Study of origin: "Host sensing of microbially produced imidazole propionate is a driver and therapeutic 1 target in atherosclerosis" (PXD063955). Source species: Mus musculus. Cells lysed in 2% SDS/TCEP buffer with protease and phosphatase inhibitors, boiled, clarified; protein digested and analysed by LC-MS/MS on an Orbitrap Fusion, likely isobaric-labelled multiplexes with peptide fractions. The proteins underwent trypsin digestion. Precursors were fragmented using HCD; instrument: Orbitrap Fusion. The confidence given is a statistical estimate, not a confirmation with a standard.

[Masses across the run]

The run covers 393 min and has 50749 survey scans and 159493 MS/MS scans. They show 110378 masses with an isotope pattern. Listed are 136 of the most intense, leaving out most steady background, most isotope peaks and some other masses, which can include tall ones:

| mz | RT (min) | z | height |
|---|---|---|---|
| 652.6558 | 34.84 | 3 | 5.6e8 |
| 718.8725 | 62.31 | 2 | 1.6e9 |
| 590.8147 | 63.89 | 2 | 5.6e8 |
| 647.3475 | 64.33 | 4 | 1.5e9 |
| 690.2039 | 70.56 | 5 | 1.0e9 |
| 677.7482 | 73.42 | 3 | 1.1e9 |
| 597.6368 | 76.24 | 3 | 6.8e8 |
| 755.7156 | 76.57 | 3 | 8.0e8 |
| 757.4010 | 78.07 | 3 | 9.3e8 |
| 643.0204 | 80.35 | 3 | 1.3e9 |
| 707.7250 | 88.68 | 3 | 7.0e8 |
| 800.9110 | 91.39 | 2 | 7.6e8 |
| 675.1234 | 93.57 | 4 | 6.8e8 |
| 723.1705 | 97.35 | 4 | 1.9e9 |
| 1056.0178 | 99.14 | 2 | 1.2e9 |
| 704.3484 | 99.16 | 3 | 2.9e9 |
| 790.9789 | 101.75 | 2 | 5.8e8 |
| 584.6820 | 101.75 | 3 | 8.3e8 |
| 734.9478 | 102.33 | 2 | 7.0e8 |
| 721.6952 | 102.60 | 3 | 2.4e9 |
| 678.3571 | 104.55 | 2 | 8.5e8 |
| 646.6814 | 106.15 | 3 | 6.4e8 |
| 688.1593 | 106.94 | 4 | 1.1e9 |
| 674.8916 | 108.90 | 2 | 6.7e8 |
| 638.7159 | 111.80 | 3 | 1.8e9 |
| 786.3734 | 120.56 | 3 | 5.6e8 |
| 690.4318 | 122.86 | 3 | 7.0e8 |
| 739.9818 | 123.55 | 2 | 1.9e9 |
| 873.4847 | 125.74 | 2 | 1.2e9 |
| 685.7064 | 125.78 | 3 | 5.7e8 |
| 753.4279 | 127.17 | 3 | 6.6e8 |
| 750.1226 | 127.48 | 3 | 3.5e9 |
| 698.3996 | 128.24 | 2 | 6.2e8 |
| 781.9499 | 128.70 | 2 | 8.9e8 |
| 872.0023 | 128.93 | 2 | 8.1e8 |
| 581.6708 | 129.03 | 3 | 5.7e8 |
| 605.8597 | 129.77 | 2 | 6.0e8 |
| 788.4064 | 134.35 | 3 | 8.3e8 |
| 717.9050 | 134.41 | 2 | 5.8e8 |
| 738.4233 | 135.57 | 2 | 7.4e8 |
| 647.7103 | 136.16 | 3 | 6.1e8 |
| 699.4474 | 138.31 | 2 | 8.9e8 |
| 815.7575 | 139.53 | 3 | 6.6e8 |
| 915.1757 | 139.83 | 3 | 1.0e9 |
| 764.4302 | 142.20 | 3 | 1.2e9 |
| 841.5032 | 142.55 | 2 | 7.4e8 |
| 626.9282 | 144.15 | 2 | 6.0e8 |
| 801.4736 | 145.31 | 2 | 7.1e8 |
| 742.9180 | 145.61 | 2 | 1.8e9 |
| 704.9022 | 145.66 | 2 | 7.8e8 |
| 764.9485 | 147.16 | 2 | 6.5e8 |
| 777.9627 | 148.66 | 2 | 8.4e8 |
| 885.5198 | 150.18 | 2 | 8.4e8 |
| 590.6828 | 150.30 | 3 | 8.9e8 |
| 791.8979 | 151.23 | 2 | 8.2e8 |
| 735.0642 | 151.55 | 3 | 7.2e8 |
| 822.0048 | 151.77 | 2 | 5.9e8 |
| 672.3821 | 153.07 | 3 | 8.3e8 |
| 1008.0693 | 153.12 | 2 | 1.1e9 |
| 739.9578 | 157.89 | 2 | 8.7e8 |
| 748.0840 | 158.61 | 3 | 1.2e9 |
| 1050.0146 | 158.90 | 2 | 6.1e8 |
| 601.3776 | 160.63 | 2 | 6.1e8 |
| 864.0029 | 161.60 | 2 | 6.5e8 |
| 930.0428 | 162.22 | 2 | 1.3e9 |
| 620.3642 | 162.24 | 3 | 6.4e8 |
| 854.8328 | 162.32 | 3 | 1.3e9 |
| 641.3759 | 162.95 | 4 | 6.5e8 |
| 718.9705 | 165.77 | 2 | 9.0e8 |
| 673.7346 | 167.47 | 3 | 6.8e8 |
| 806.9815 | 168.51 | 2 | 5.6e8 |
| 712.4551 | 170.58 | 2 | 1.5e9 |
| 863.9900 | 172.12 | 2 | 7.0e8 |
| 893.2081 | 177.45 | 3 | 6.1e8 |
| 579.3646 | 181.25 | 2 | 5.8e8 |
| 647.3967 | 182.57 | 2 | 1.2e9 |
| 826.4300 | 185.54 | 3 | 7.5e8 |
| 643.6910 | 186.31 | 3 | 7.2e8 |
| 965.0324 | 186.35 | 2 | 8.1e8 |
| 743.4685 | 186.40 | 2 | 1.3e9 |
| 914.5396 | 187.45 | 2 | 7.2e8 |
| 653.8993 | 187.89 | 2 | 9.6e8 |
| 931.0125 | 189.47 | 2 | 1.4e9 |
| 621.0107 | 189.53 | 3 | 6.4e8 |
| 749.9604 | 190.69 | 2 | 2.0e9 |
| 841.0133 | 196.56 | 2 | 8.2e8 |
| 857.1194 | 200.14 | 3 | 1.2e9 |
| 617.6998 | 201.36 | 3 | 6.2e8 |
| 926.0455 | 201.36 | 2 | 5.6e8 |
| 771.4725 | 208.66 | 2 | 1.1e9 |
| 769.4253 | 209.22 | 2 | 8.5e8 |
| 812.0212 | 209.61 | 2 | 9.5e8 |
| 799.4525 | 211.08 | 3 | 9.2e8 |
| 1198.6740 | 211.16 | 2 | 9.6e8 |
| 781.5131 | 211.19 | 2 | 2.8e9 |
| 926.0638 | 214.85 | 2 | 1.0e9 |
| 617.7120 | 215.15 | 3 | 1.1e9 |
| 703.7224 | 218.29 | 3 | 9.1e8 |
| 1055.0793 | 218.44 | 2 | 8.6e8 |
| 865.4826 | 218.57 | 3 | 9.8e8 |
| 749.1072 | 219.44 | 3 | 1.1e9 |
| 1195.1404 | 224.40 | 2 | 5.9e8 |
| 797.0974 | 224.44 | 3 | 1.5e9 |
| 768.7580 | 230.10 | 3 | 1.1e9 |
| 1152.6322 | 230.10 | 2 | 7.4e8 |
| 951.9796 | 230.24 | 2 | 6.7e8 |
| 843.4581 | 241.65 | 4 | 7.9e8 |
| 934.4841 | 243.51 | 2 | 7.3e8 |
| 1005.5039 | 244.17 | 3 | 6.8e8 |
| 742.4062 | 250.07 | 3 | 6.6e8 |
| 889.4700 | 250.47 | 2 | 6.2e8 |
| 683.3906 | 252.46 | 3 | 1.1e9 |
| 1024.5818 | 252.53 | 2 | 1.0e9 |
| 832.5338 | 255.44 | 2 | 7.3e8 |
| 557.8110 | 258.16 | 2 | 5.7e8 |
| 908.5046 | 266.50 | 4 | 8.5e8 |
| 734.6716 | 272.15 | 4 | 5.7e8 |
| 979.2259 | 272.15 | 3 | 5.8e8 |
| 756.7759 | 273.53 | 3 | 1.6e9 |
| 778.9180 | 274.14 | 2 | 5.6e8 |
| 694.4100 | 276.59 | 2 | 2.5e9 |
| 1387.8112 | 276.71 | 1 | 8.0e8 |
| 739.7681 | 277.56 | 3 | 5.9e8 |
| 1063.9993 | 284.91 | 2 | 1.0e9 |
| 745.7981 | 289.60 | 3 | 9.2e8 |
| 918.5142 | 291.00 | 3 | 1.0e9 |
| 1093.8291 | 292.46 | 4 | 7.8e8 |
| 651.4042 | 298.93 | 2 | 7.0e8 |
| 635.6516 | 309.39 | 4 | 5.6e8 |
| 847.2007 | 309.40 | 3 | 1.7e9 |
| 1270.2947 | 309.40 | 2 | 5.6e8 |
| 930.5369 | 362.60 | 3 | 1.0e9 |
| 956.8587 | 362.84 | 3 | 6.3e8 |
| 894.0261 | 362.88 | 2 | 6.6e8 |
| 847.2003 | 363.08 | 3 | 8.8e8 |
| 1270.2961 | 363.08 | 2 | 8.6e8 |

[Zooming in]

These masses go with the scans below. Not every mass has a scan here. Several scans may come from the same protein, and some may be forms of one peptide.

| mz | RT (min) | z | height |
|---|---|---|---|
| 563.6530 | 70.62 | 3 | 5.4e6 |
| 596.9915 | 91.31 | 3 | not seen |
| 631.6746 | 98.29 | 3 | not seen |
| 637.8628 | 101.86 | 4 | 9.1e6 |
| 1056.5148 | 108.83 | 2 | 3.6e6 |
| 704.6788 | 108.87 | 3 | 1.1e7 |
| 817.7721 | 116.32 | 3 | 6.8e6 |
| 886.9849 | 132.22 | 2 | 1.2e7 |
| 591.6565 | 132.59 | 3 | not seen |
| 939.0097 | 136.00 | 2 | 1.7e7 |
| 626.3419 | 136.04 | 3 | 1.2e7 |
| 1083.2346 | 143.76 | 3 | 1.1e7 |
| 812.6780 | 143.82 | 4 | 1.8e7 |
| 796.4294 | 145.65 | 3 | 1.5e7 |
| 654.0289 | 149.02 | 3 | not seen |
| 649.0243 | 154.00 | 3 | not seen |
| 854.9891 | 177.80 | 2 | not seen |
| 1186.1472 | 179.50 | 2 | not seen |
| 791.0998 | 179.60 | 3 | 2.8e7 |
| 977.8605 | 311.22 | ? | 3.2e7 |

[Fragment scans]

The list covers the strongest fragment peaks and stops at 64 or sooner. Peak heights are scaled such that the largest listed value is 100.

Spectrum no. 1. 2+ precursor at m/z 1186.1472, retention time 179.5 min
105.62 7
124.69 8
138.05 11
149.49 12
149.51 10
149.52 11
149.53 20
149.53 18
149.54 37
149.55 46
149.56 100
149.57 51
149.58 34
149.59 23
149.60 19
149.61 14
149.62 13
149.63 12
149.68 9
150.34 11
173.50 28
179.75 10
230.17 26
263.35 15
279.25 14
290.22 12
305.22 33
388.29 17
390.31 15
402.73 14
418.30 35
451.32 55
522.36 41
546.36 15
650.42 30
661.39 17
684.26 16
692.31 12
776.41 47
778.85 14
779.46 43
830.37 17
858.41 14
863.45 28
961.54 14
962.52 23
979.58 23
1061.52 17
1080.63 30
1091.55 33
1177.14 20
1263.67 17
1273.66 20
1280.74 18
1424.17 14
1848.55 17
Ions assigned: tag ion at 305.22, a1 at 390.31, b1 at 418.30, y1 at 451.32, y2 at 522.36, b2 at 546.36, y3 at 650.42, b3 at 661.39, b4 at 776.41, y4 at 779.46, b5 at 863.45, b6 at 962.52, y6 at 979.58, y7 at 1080.63, b7 at 1091.55, prec-H2O²⁺ at 1177.14, b9-H2O at 1273.66, y9 at 1280.74
Sequence: (+304.21)-LQDDSVETVTSIEQAK(+304.21) (99%)

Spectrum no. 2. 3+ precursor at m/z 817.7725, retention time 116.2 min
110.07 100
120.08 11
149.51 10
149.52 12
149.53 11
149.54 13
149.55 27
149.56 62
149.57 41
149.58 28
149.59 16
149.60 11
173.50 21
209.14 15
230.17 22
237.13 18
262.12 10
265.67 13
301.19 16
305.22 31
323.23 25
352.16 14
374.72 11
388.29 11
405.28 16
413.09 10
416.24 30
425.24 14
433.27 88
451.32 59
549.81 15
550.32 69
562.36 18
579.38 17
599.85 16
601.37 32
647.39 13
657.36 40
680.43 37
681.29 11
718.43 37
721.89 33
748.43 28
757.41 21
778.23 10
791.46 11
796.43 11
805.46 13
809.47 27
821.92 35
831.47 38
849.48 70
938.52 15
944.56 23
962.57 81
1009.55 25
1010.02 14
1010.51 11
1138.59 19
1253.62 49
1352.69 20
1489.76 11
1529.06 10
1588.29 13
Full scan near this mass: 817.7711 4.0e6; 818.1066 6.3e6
Ions assigned: immonium H at 110.07, immonium F at 120.08, int HV-CO at 209.14, int HV at 237.13, tag ion at 305.22, int HVD at 352.16, a1 at 405.28, b1 at 433.27, y1 at 451.32, b7²⁺ at 550.32, y2-NH3 at 562.36, y2 at 579.38, b8²⁺ at 599.85, b3 at 601.37, b9²⁺ at 657.36, y3 at 680.43, b10²⁺ at 721.89, b4 at 748.43, b11²⁺ at 757.41, y4-H2O at 791.46, y4 at 809.47, b12²⁺ at 821.92, b5-H2O at 831.47, b5 at 849.48, y5 at 938.52, b6-H2O at 944.56, b6 at 962.57, y6 at 1009.55, y15²⁺ at 1010.02, y7 at 1138.59, y8 at 1253.62, y9 at 1352.69, y10 at 1489.76
Sequence: (+304.21)-QPAFTIHVDEAEETQK(+304.21) (99%)

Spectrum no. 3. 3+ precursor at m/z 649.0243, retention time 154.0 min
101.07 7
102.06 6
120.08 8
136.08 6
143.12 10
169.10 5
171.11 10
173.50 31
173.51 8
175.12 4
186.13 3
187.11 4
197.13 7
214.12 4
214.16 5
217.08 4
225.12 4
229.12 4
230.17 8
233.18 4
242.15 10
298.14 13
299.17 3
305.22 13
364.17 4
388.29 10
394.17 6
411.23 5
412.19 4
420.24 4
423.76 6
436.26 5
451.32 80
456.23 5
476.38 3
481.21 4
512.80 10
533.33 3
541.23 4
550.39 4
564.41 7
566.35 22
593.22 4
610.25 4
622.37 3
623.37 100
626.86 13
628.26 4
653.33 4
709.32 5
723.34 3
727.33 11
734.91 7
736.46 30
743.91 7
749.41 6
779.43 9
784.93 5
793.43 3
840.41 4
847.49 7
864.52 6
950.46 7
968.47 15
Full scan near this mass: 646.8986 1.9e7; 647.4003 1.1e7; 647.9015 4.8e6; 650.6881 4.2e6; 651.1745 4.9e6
Ions assigned: immonium Q at 101.07, immonium E at 102.06, int GL-CO at 143.12, b2-H2O at 169.10, int GL at 171.11, b2 at 187.11, int LQ-CO at 214.16, int SE at 217.08, int LQ at 242.15, b3-H2O at 298.14, int GLQ at 299.17, tag ion at 305.22, int PAEI at 411.23, b5-H2O at 412.19, y5-H2O²⁺ at 423.76, y1 at 451.32, y2 at 566.35, y3 at 623.37, b8-H2O at 709.32, b8 at 727.33, y4 at 736.46, b9 at 840.41, y5-NH3 at 847.49, y5 at 864.52, b11-H2O at 950.46, b11 at 968.47
Sequence: VSEGGPAEIAGLQIGDK(+304.21) (99%)

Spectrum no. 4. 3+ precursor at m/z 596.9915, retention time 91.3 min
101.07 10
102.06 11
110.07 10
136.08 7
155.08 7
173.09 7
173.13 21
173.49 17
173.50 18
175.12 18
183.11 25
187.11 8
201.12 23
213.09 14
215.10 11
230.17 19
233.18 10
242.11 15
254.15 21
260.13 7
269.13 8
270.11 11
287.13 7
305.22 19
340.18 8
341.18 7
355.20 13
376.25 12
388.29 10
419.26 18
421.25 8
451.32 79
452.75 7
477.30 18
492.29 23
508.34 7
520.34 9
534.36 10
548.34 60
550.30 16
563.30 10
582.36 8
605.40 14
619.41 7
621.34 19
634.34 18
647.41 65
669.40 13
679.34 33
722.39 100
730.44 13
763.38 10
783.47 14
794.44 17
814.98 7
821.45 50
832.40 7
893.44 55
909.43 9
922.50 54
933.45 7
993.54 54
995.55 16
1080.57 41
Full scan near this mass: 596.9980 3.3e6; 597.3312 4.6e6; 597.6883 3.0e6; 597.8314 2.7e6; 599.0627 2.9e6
Ions assigned: immonium Q at 101.07, immonium E at 102.06, tag ion at 305.22, b1 at 419.26, y1 at 451.32, y2-CH4SO at 534.36, b2 at 550.30, y3-CH4SO at 605.40, y3 at 669.40, b3 at 679.34, b5 at 893.44, y6-H2O at 993.54
Sequence: (+304.21)-NMEVDVQAM(+15.99)K(+304.21) (90%)
Apparently also in the isolation window: (+304.21)-ATAVM(+15.99)PDGQFK(+304.21) (3+, m/z 597.00): b2 at 477.30, b3 at 548.34, b4 at 647.41, y4 at 783.47, b5 at 794.44, y6 at 995.55

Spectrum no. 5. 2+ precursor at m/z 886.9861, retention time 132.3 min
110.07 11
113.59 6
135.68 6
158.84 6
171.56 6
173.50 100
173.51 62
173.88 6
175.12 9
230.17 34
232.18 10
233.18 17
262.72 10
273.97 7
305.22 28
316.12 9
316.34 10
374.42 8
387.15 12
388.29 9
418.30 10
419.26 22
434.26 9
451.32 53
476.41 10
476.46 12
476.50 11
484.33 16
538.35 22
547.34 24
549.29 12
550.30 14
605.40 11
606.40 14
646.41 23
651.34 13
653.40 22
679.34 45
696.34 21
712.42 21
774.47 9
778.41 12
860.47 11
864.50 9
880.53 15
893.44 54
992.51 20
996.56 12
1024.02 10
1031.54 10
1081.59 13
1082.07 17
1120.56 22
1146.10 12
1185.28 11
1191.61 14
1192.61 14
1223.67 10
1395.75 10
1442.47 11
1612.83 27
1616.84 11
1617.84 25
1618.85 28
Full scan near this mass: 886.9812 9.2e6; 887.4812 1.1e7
Relative to scan 4, the neutral mass is about 16.00 Da lighter. Recurring here: scan 4's b1, b2, b3, b5 and y1. Moved by the same mass: that scan's y3 to 653.40.
Ions assigned: tag ion at 305.22, b1 at 419.26, y1 at 451.32, b2 at 550.30, a3 at 651.34, y3 at 653.40, b3 at 679.34, b4 at 778.41, y5 at 880.53, b5 at 893.44, b6 at 992.51, b7 at 1120.56, b8 at 1191.61, b8 isotope at 1192.61, y8 at 1223.67
Sequence: (+304.21)-NMEVDVQAMK(+304.21) (90%)

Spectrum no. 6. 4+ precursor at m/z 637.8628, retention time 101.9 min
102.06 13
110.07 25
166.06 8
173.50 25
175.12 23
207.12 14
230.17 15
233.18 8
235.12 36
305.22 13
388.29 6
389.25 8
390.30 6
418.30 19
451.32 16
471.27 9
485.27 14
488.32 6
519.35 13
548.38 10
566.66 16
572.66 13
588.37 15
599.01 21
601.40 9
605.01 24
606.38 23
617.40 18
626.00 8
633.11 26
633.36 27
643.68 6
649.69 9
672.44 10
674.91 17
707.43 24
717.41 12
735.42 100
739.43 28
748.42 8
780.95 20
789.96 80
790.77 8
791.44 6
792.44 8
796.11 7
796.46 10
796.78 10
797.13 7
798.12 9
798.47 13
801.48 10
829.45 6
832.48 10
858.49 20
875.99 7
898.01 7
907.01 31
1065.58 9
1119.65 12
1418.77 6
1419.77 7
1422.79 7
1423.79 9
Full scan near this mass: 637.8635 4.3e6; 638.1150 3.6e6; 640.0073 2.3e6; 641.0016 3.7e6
Ions assigned: no ion series assigned
Sequence: no confident match
Several fragments fit a peptide of similar m/z: (+304.21)-LTSEPHTEDK(+304.21)EALVTIR (4+, m/z 637.61): y1 at 175.12, y3 at 389.25, y4 at 488.32, b2 at 519.35, y5 at 601.40, b3 at 606.38, y6 at 672.44, b4 at 735.42, y7 at 801.48, b5 at 832.48

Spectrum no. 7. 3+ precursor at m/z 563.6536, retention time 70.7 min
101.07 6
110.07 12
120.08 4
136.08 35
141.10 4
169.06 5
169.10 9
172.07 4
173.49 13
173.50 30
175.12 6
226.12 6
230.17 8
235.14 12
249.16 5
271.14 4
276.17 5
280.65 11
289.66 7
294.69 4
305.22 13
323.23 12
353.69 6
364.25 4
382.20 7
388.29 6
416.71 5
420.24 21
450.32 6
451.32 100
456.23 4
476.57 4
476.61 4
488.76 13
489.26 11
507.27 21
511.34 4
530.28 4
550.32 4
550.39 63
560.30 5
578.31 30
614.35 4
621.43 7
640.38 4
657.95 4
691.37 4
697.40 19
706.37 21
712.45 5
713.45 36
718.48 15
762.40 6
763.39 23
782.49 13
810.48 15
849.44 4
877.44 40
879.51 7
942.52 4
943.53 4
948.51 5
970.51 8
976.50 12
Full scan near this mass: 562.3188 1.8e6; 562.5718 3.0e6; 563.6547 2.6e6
Ions assigned: no ion series assigned
Sequence: not identified

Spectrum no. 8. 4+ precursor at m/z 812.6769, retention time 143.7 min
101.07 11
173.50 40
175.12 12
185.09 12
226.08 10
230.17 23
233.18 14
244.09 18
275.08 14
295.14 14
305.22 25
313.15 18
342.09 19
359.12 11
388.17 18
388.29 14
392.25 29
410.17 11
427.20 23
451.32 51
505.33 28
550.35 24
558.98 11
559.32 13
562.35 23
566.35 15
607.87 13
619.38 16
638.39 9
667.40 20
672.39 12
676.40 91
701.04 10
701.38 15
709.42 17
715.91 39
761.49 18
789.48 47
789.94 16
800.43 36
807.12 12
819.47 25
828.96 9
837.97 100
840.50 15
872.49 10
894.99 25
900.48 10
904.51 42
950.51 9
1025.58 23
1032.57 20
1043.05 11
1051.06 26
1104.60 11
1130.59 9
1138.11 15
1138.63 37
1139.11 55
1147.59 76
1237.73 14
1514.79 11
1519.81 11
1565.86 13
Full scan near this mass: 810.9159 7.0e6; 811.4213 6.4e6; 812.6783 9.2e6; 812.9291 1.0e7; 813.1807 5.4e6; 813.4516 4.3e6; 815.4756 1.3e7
Ions assigned: immonium Q at 101.07, int PS at 185.09, int DQ at 244.09, int PSQ-H2O at 295.14, tag ion at 305.22, int PSQ at 313.15, int DQD at 359.12, b1 at 392.25, int PSQN at 427.20, y1 at 451.32, b2 at 505.33, y4²⁺ at 550.35, y9³⁺ at 558.98, y9³⁺ isotope at 559.32, b3 at 562.35, y2 at 566.35, y5²⁺ at 607.87, b4 at 619.38, y3 at 667.40, y6²⁺ at 672.39, b5 at 676.40, y13³⁺ at 701.04, y13³⁺ isotope at 701.38, y7²⁺ at 715.91, a6 at 761.49, b6 at 789.48, y9-H2O²⁺ at 828.96, y9²⁺ at 837.97, y10²⁺ at 894.99, b7 at 904.51, y11-NH3²⁺ at 950.51, b8 at 1032.57, y13²⁺ at 1051.06, b9 at 1147.59
Sequence: (+304.21)-SIGGGIDQDPSQNPFSEDK(+304.21)TDK(+304.21) (99%)

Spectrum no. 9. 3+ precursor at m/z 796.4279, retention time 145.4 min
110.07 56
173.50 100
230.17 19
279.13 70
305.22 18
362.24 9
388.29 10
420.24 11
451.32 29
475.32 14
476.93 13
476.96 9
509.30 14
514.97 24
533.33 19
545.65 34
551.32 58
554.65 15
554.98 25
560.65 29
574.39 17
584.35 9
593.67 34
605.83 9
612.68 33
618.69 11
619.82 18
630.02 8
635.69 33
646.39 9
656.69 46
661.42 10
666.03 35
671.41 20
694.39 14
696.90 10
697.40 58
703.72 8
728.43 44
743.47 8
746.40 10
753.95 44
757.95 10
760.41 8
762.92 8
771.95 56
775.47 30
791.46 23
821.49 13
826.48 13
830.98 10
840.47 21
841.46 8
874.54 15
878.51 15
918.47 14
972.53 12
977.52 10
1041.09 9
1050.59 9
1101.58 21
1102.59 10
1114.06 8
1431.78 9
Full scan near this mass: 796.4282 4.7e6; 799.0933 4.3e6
Ions assigned: immonium H at 110.07, tag ion at 305.22, b1 at 420.24, y1 at 451.32, b2 at 533.33, b8²⁺ at 619.82, y15³⁺ at 656.69, b4 at 743.47, b11-H2O²⁺ at 746.40, y4 at 821.49, b5-NH3 at 840.47, y5 at 878.51, b6 at 972.53, y7 at 1050.59, b7 at 1101.58
Sequence: (+304.21)-DLPINDEHVTAGPSWK(+304.21) (90%)

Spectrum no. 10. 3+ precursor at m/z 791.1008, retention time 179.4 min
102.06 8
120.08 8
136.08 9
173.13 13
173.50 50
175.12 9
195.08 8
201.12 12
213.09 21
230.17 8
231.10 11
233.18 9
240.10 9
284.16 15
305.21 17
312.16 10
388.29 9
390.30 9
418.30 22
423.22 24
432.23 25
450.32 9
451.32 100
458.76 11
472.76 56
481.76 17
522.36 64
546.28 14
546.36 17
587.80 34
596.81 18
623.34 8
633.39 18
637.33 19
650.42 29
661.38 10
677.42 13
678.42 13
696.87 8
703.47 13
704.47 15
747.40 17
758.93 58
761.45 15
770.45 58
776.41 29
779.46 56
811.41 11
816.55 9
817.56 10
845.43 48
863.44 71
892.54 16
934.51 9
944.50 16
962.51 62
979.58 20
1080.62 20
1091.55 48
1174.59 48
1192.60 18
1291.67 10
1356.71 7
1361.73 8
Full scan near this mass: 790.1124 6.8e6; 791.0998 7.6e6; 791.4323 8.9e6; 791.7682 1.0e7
The same neutral mass as scan 1, in a different charge state and at about the same time. The peaks in common include that scan's b6, b7, y1, y2, y3, y4, y6 and y7.
Ions assigned: immonium E at 102.06, int TV-CO at 173.13, int TV at 201.12, int ET-H2O at 213.09, int ET at 231.10, tag ion at 305.21, a1 at 390.30, b1 at 418.30, y1 at 451.32, y2 at 522.36, b2 at 546.36, a3 at 633.39, y3 at 650.42, b3 at 661.38, y4-H2O at 761.45, b4 at 776.41, y4 at 779.46, b5-H2O at 845.43, b5 at 863.44, y5 at 892.54, a6 at 934.51, b6-H2O at 944.50, b6 at 962.51, y6 at 979.58, y7 at 1080.62, b7 at 1091.55, b8-H2O at 1174.59, b8 at 1192.60, b9 at 1291.67
Sequence: (+304.21)-LQDDSVETVTSIEQAK(+304.21) (99%)

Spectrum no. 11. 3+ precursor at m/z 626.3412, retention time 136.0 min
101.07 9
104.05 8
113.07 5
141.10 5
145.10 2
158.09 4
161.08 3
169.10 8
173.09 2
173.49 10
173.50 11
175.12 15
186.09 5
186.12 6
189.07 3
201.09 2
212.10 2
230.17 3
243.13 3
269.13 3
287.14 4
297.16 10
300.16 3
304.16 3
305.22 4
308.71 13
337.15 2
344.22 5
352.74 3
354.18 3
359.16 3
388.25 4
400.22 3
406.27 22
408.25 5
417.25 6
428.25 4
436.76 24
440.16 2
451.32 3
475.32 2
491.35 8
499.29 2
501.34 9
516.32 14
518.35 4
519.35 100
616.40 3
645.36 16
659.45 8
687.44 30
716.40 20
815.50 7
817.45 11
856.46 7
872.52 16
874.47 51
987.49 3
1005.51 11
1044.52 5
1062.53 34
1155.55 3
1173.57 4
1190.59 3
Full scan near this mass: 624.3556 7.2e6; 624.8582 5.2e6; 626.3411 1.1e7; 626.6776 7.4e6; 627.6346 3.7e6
Ions assigned: immonium Q at 101.07, immonium M at 104.05, int PA-CO at 141.10, int TA-CO at 145.10, y1-NH3 at 158.09, int GM-CO at 161.08, int PA at 169.10, int TA at 173.09, y1 at 175.12, int QG at 186.09, int GM at 189.07, int AE at 201.09, int LE at 243.13, y2-NH3 at 287.14, int PAQ at 297.16, int AEV at 300.16, y2 at 304.16, tag ion at 305.22, int PAQG at 354.18, int GTAE at 359.16, y3-NH3 at 400.22, b1 at 406.27, y3 at 417.25, a2 at 491.35, y4-NH3 at 499.29, b2-H2O at 501.34, y4 at 516.32, b2 at 519.35, b3 at 616.40, y5 at 645.36, a4 at 659.45, b4 at 687.44, y6 at 716.40, b5 at 815.50, y7 at 817.45, y8-H2O at 856.46, b6 at 872.52, y8 at 874.47, y9-H2O at 987.49, y9 at 1005.51, y10-H2O at 1044.52, y10 at 1062.53, y11-NH3 at 1173.57, y11 at 1190.59
Sequence: (+304.21)-TLPAQGMGTAEVLER (99%)

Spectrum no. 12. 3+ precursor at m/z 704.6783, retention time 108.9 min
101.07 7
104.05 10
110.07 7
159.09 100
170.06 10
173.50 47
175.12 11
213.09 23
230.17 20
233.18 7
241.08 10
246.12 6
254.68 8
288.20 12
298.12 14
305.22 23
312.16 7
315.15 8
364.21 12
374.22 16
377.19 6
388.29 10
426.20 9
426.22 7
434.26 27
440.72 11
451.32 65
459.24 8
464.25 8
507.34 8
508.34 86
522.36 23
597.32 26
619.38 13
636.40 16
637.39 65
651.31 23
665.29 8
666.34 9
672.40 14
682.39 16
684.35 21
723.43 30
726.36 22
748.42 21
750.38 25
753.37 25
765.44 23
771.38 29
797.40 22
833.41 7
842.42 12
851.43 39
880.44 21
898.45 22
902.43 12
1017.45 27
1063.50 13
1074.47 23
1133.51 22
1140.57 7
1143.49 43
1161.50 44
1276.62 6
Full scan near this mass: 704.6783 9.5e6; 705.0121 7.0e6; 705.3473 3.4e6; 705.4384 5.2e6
Ions assigned: immonium Q at 101.07, immonium M at 104.05, immonium W at 159.09, y2²⁺ at 254.68, tag ion at 305.22, int WQ at 315.15, y4-H2O²⁺ at 374.22, b1 at 434.26, y1 at 451.32, y2 at 508.34, b2 at 597.32, y3-H2O at 619.38, y3 at 637.39, b3-H2O at 666.34, b3 at 684.35, y4-NH3 at 748.42, b4-H2O at 753.37, y4 at 765.44, b4 at 771.38, b5 at 902.43, b6 at 1017.45, b7 at 1074.47, a8 at 1133.51, b8-H2O at 1143.49, b8 at 1161.50
Sequence: (+304.21)-EYSSMDGSWQEGK(+304.21) (99%)
Apparently also in the isolation window: (+304.21)-EYEATLEEC(+57.02)C(+57.02)AK(+304.21) (3+, m/z 704.35): y2 at 522.36, y3 at 682.39, b3 at 726.36, b4 at 797.40, y4 at 842.42, b5 at 898.45, b7 at 1140.57

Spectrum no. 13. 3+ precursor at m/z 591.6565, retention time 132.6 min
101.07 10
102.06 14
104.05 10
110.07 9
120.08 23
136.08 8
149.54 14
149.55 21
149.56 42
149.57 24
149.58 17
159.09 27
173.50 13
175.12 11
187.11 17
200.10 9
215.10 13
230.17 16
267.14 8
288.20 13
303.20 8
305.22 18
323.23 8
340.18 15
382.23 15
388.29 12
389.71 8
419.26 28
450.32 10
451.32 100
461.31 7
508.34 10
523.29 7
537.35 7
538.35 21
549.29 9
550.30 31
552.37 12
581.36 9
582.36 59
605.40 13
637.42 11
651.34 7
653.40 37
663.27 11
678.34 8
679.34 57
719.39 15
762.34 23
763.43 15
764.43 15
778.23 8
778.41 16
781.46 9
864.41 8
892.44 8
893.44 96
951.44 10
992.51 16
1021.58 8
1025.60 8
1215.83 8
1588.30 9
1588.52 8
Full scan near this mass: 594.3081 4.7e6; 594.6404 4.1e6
Same neutral mass as scan 5, in a different charge state and at about the same time. Shared peaks include that scan's b1, b2, b3, b4, b5, b6, y1 and y3.
Ions assigned: immonium Q at 101.07, immonium E at 102.06, immonium M at 104.05, int VD-CO at 187.11, int QA at 200.10, int VD at 215.10, tag ion at 305.22, b1 at 419.26, y1 at 451.32, b2 at 550.30, y2 at 582.36, a3 at 651.34, y3 at 653.40, b3 at 679.34, y4-NH3 at 764.43, b4 at 778.41, y4 at 781.46, b5 at 893.44, b6 at 992.51
Sequence: (+304.21)-NMEVDVQAMK(+304.21) (99%)

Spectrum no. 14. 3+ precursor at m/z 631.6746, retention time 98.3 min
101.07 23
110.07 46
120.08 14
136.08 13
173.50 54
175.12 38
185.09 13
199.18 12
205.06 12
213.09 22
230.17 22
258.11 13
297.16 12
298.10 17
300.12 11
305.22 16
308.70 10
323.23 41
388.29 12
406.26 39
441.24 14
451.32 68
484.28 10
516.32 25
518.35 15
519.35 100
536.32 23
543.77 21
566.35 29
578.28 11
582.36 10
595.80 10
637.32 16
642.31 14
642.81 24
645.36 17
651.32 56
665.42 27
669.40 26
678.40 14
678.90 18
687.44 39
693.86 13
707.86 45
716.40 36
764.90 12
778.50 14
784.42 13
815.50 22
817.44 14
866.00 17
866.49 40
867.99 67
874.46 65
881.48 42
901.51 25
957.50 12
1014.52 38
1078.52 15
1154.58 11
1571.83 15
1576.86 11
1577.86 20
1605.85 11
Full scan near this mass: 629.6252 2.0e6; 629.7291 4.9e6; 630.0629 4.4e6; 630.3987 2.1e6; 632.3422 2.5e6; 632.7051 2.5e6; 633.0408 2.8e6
Relative to scan 11, the neutral mass is about 16.00 Da heavier. Recurring here: that scan's b4, b5, y1, y4, y5, y6, y7 and y8. Shifted by that mass: that scan's y10 to 1078.52.
Ions assigned: immonium Q at 101.07, y1 at 175.12, int PAQ at 297.16, tag ion at 305.22, b1 at 406.26, y4 at 516.32, b2 at 519.35, y5 at 645.36, b4 at 687.44, y6 at 716.40, b5 at 815.50, y7 at 817.44, y8 at 874.46, y9-CH4SO at 957.50, y10-CH4SO at 1014.52, y10 at 1078.52
Sequence: (+304.21)-TLPAQGM(+15.99)GTAEVLER (99%)

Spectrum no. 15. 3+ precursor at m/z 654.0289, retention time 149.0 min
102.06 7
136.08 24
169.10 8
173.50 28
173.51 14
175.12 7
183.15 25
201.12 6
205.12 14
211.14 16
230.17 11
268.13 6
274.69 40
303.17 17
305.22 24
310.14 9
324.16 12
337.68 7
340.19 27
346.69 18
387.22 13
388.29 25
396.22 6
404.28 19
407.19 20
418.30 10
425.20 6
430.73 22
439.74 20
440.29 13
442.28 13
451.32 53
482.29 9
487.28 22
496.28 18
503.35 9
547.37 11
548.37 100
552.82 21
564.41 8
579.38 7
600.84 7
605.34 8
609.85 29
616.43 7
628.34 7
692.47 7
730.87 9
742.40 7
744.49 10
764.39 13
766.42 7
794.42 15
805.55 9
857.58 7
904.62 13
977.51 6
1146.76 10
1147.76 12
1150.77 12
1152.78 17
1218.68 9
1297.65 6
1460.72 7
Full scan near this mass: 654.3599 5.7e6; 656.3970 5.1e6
Ions assigned: immonium E at 102.06, immonium Y at 136.08, y2 at 205.12, b2²⁺ at 303.17, tag ion at 305.22, int PPE at 324.16, b3-H2O²⁺ at 337.68, b3²⁺ at 346.69, b4-H2O²⁺ at 387.22, b4²⁺ at 396.22, int PPET at 425.20, b5-H2O²⁺ at 430.73, b5²⁺ at 439.74, a1 at 440.29, b6-H2O²⁺ at 487.28, b6²⁺ at 496.28, b7²⁺ at 552.82, b8-H2O²⁺ at 600.84, b2 at 605.34, b8²⁺ at 609.85, y7 at 742.40, b8 at 1218.68
Sequence: (+304.21)-YHSVSLLNPPETLSV (99%)

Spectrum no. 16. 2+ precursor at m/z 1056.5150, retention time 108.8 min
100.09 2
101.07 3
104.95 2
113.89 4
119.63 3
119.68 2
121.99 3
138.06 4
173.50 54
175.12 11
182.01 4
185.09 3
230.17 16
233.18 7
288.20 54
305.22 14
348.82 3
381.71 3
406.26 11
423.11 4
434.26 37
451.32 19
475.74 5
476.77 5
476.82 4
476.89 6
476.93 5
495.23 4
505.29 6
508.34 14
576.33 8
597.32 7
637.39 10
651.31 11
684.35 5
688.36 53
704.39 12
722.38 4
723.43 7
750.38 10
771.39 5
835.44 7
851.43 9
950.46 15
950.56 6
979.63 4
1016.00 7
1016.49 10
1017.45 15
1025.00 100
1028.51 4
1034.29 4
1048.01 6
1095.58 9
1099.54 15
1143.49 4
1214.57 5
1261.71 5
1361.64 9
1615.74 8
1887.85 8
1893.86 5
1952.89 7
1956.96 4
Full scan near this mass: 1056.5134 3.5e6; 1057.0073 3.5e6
Same neutral mass as scan 12, at another charge and at about the same time. The peaks in common include that scan's b1, b2, b3, b4, b6, y1, y2 and y3.
Ions assigned: immonium Q at 101.07, tag ion at 305.22, a1 at 406.26, b1 at 434.26, y1 at 451.32, y2 at 508.34, b2 at 597.32, y3 at 637.39, b3 at 684.35, b4 at 771.39, b6 at 1017.45, prec-NH3²⁺ at 1048.01, y7 at 1095.58, b8-H2O at 1143.49
Sequence: (+304.21)-EYSSMDGSWQEGK(+304.21) (99%)
Apparently also in the isolation window: (+304.21)-EAAQM(+15.99)DMVNDGVEDLR (2+, m/z 1057.00): y1 at 175.12, y2 at 288.20, b2 at 505.29, b3 at 576.33, y6 at 688.36, b4 at 704.39, b5 at 851.43

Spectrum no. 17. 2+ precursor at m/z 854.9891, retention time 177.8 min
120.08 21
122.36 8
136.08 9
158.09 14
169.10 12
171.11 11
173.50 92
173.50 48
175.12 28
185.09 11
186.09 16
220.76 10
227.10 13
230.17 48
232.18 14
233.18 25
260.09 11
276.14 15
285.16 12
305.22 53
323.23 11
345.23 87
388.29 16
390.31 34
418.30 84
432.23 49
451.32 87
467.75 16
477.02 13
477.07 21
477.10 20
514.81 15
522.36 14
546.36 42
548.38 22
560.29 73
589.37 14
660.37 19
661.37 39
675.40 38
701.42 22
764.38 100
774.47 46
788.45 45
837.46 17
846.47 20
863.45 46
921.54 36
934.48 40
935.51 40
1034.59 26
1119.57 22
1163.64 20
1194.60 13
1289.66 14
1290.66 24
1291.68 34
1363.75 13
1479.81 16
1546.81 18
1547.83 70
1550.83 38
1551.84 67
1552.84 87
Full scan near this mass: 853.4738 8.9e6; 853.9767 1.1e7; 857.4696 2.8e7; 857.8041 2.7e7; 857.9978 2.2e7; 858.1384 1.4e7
Ions assigned: immonium F at 120.08, immonium Y at 136.08, tag ion at 305.22, a1 at 390.31, b1 at 418.30, y1 at 451.32, b2 at 546.36, b3 at 675.40, y3 at 701.42, b4 at 774.47, y4 at 788.45, b5 at 921.54, y6 at 1034.59, y7 at 1163.64
Sequence: (+304.21)-IQEVFSSYK(+304.21) (99%)

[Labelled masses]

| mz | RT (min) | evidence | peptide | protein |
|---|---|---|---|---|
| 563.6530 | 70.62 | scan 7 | unknown | - |
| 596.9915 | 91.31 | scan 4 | (+304.21)-NMEVDVQAM(+15.99)K(+304.21) | Sgpl1 |
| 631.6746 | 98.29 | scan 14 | (+304.21)-TLPAQGM(+15.99)GTAEVLER | Sgpl1 |
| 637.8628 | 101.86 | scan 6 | unknown | - |
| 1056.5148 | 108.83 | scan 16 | (+304.21)-EYSSMDGSWQEGK(+304.21) | Sgpl1 |
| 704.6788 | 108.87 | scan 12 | (+304.21)-EYSSMDGSWQEGK(+304.21) | Sgpl1 |
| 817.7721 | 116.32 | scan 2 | (+304.21)-QPAFTIHVDEAEETQK(+304.21) | Ccna2 |
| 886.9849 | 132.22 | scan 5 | (+304.21)-NMEVDVQAMK(+304.21) | Sgpl1 |
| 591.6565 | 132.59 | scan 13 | (+304.21)-NMEVDVQAMK(+304.21) | Sgpl1 |
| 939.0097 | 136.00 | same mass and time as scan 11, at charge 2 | (+304.21)-TLPAQGMGTAEVLER | Sgpl1 |
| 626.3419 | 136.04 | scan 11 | (+304.21)-TLPAQGMGTAEVLER | Sgpl1 |
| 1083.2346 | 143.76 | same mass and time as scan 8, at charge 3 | (+304.21)-SIGGGIDQDPSQNPFSEDK(+304.21)TDK(+304.21) | Tax1bp3 |
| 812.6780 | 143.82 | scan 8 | (+304.21)-SIGGGIDQDPSQNPFSEDK(+304.21)TDK(+304.21) | Tax1bp3 |
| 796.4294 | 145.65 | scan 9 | (+304.21)-DLPINDEHVTAGPSWK(+304.21) | Ccna2 |
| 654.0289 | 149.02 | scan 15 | (+304.21)-YHSVSLLNPPETLSV | Ccna2 |
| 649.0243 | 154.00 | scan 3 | VSEGGPAEIAGLQIGDK(+304.21) | Tax1bp3 |
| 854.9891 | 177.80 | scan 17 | (+304.21)-IQEVFSSYK(+304.21) | Fntb |
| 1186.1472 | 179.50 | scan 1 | (+304.21)-LQDDSVETVTSIEQAK(+304.21) | Fntb |
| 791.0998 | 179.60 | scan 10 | (+304.21)-LQDDSVETVTSIEQAK(+304.21) | Fntb |
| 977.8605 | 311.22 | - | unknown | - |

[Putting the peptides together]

- Scans 1, 10 and 17: 2 peptides of Protein farnesyltransferase subunit beta (Fntb, Q8K2I1). These scans cover residues 35-50 and 55-63 of its 437 residues.
- Scans 2, 9 and 15: 3 peptides of Cyclin-A2 (Ccna2, P51943). These scans cover residues 68-83, 88-103 and 408-422 of its 422 residues.
- Scans 3 and 8: 2 peptides of Tax1-binding protein 3 (Tax1bp3, Q9DBG9). These scans cover residues 32-53 and 60-76 of its 124 residues.
- Scans 4, 5, 11, 12, 13, 14 and 16: 3 peptides of Sphingosine-1-phosphate lyase 1 (Sgpl1, Q8R0X7). These scans cover residues 115-129, 132-144 and 264-273 of its 568 residues.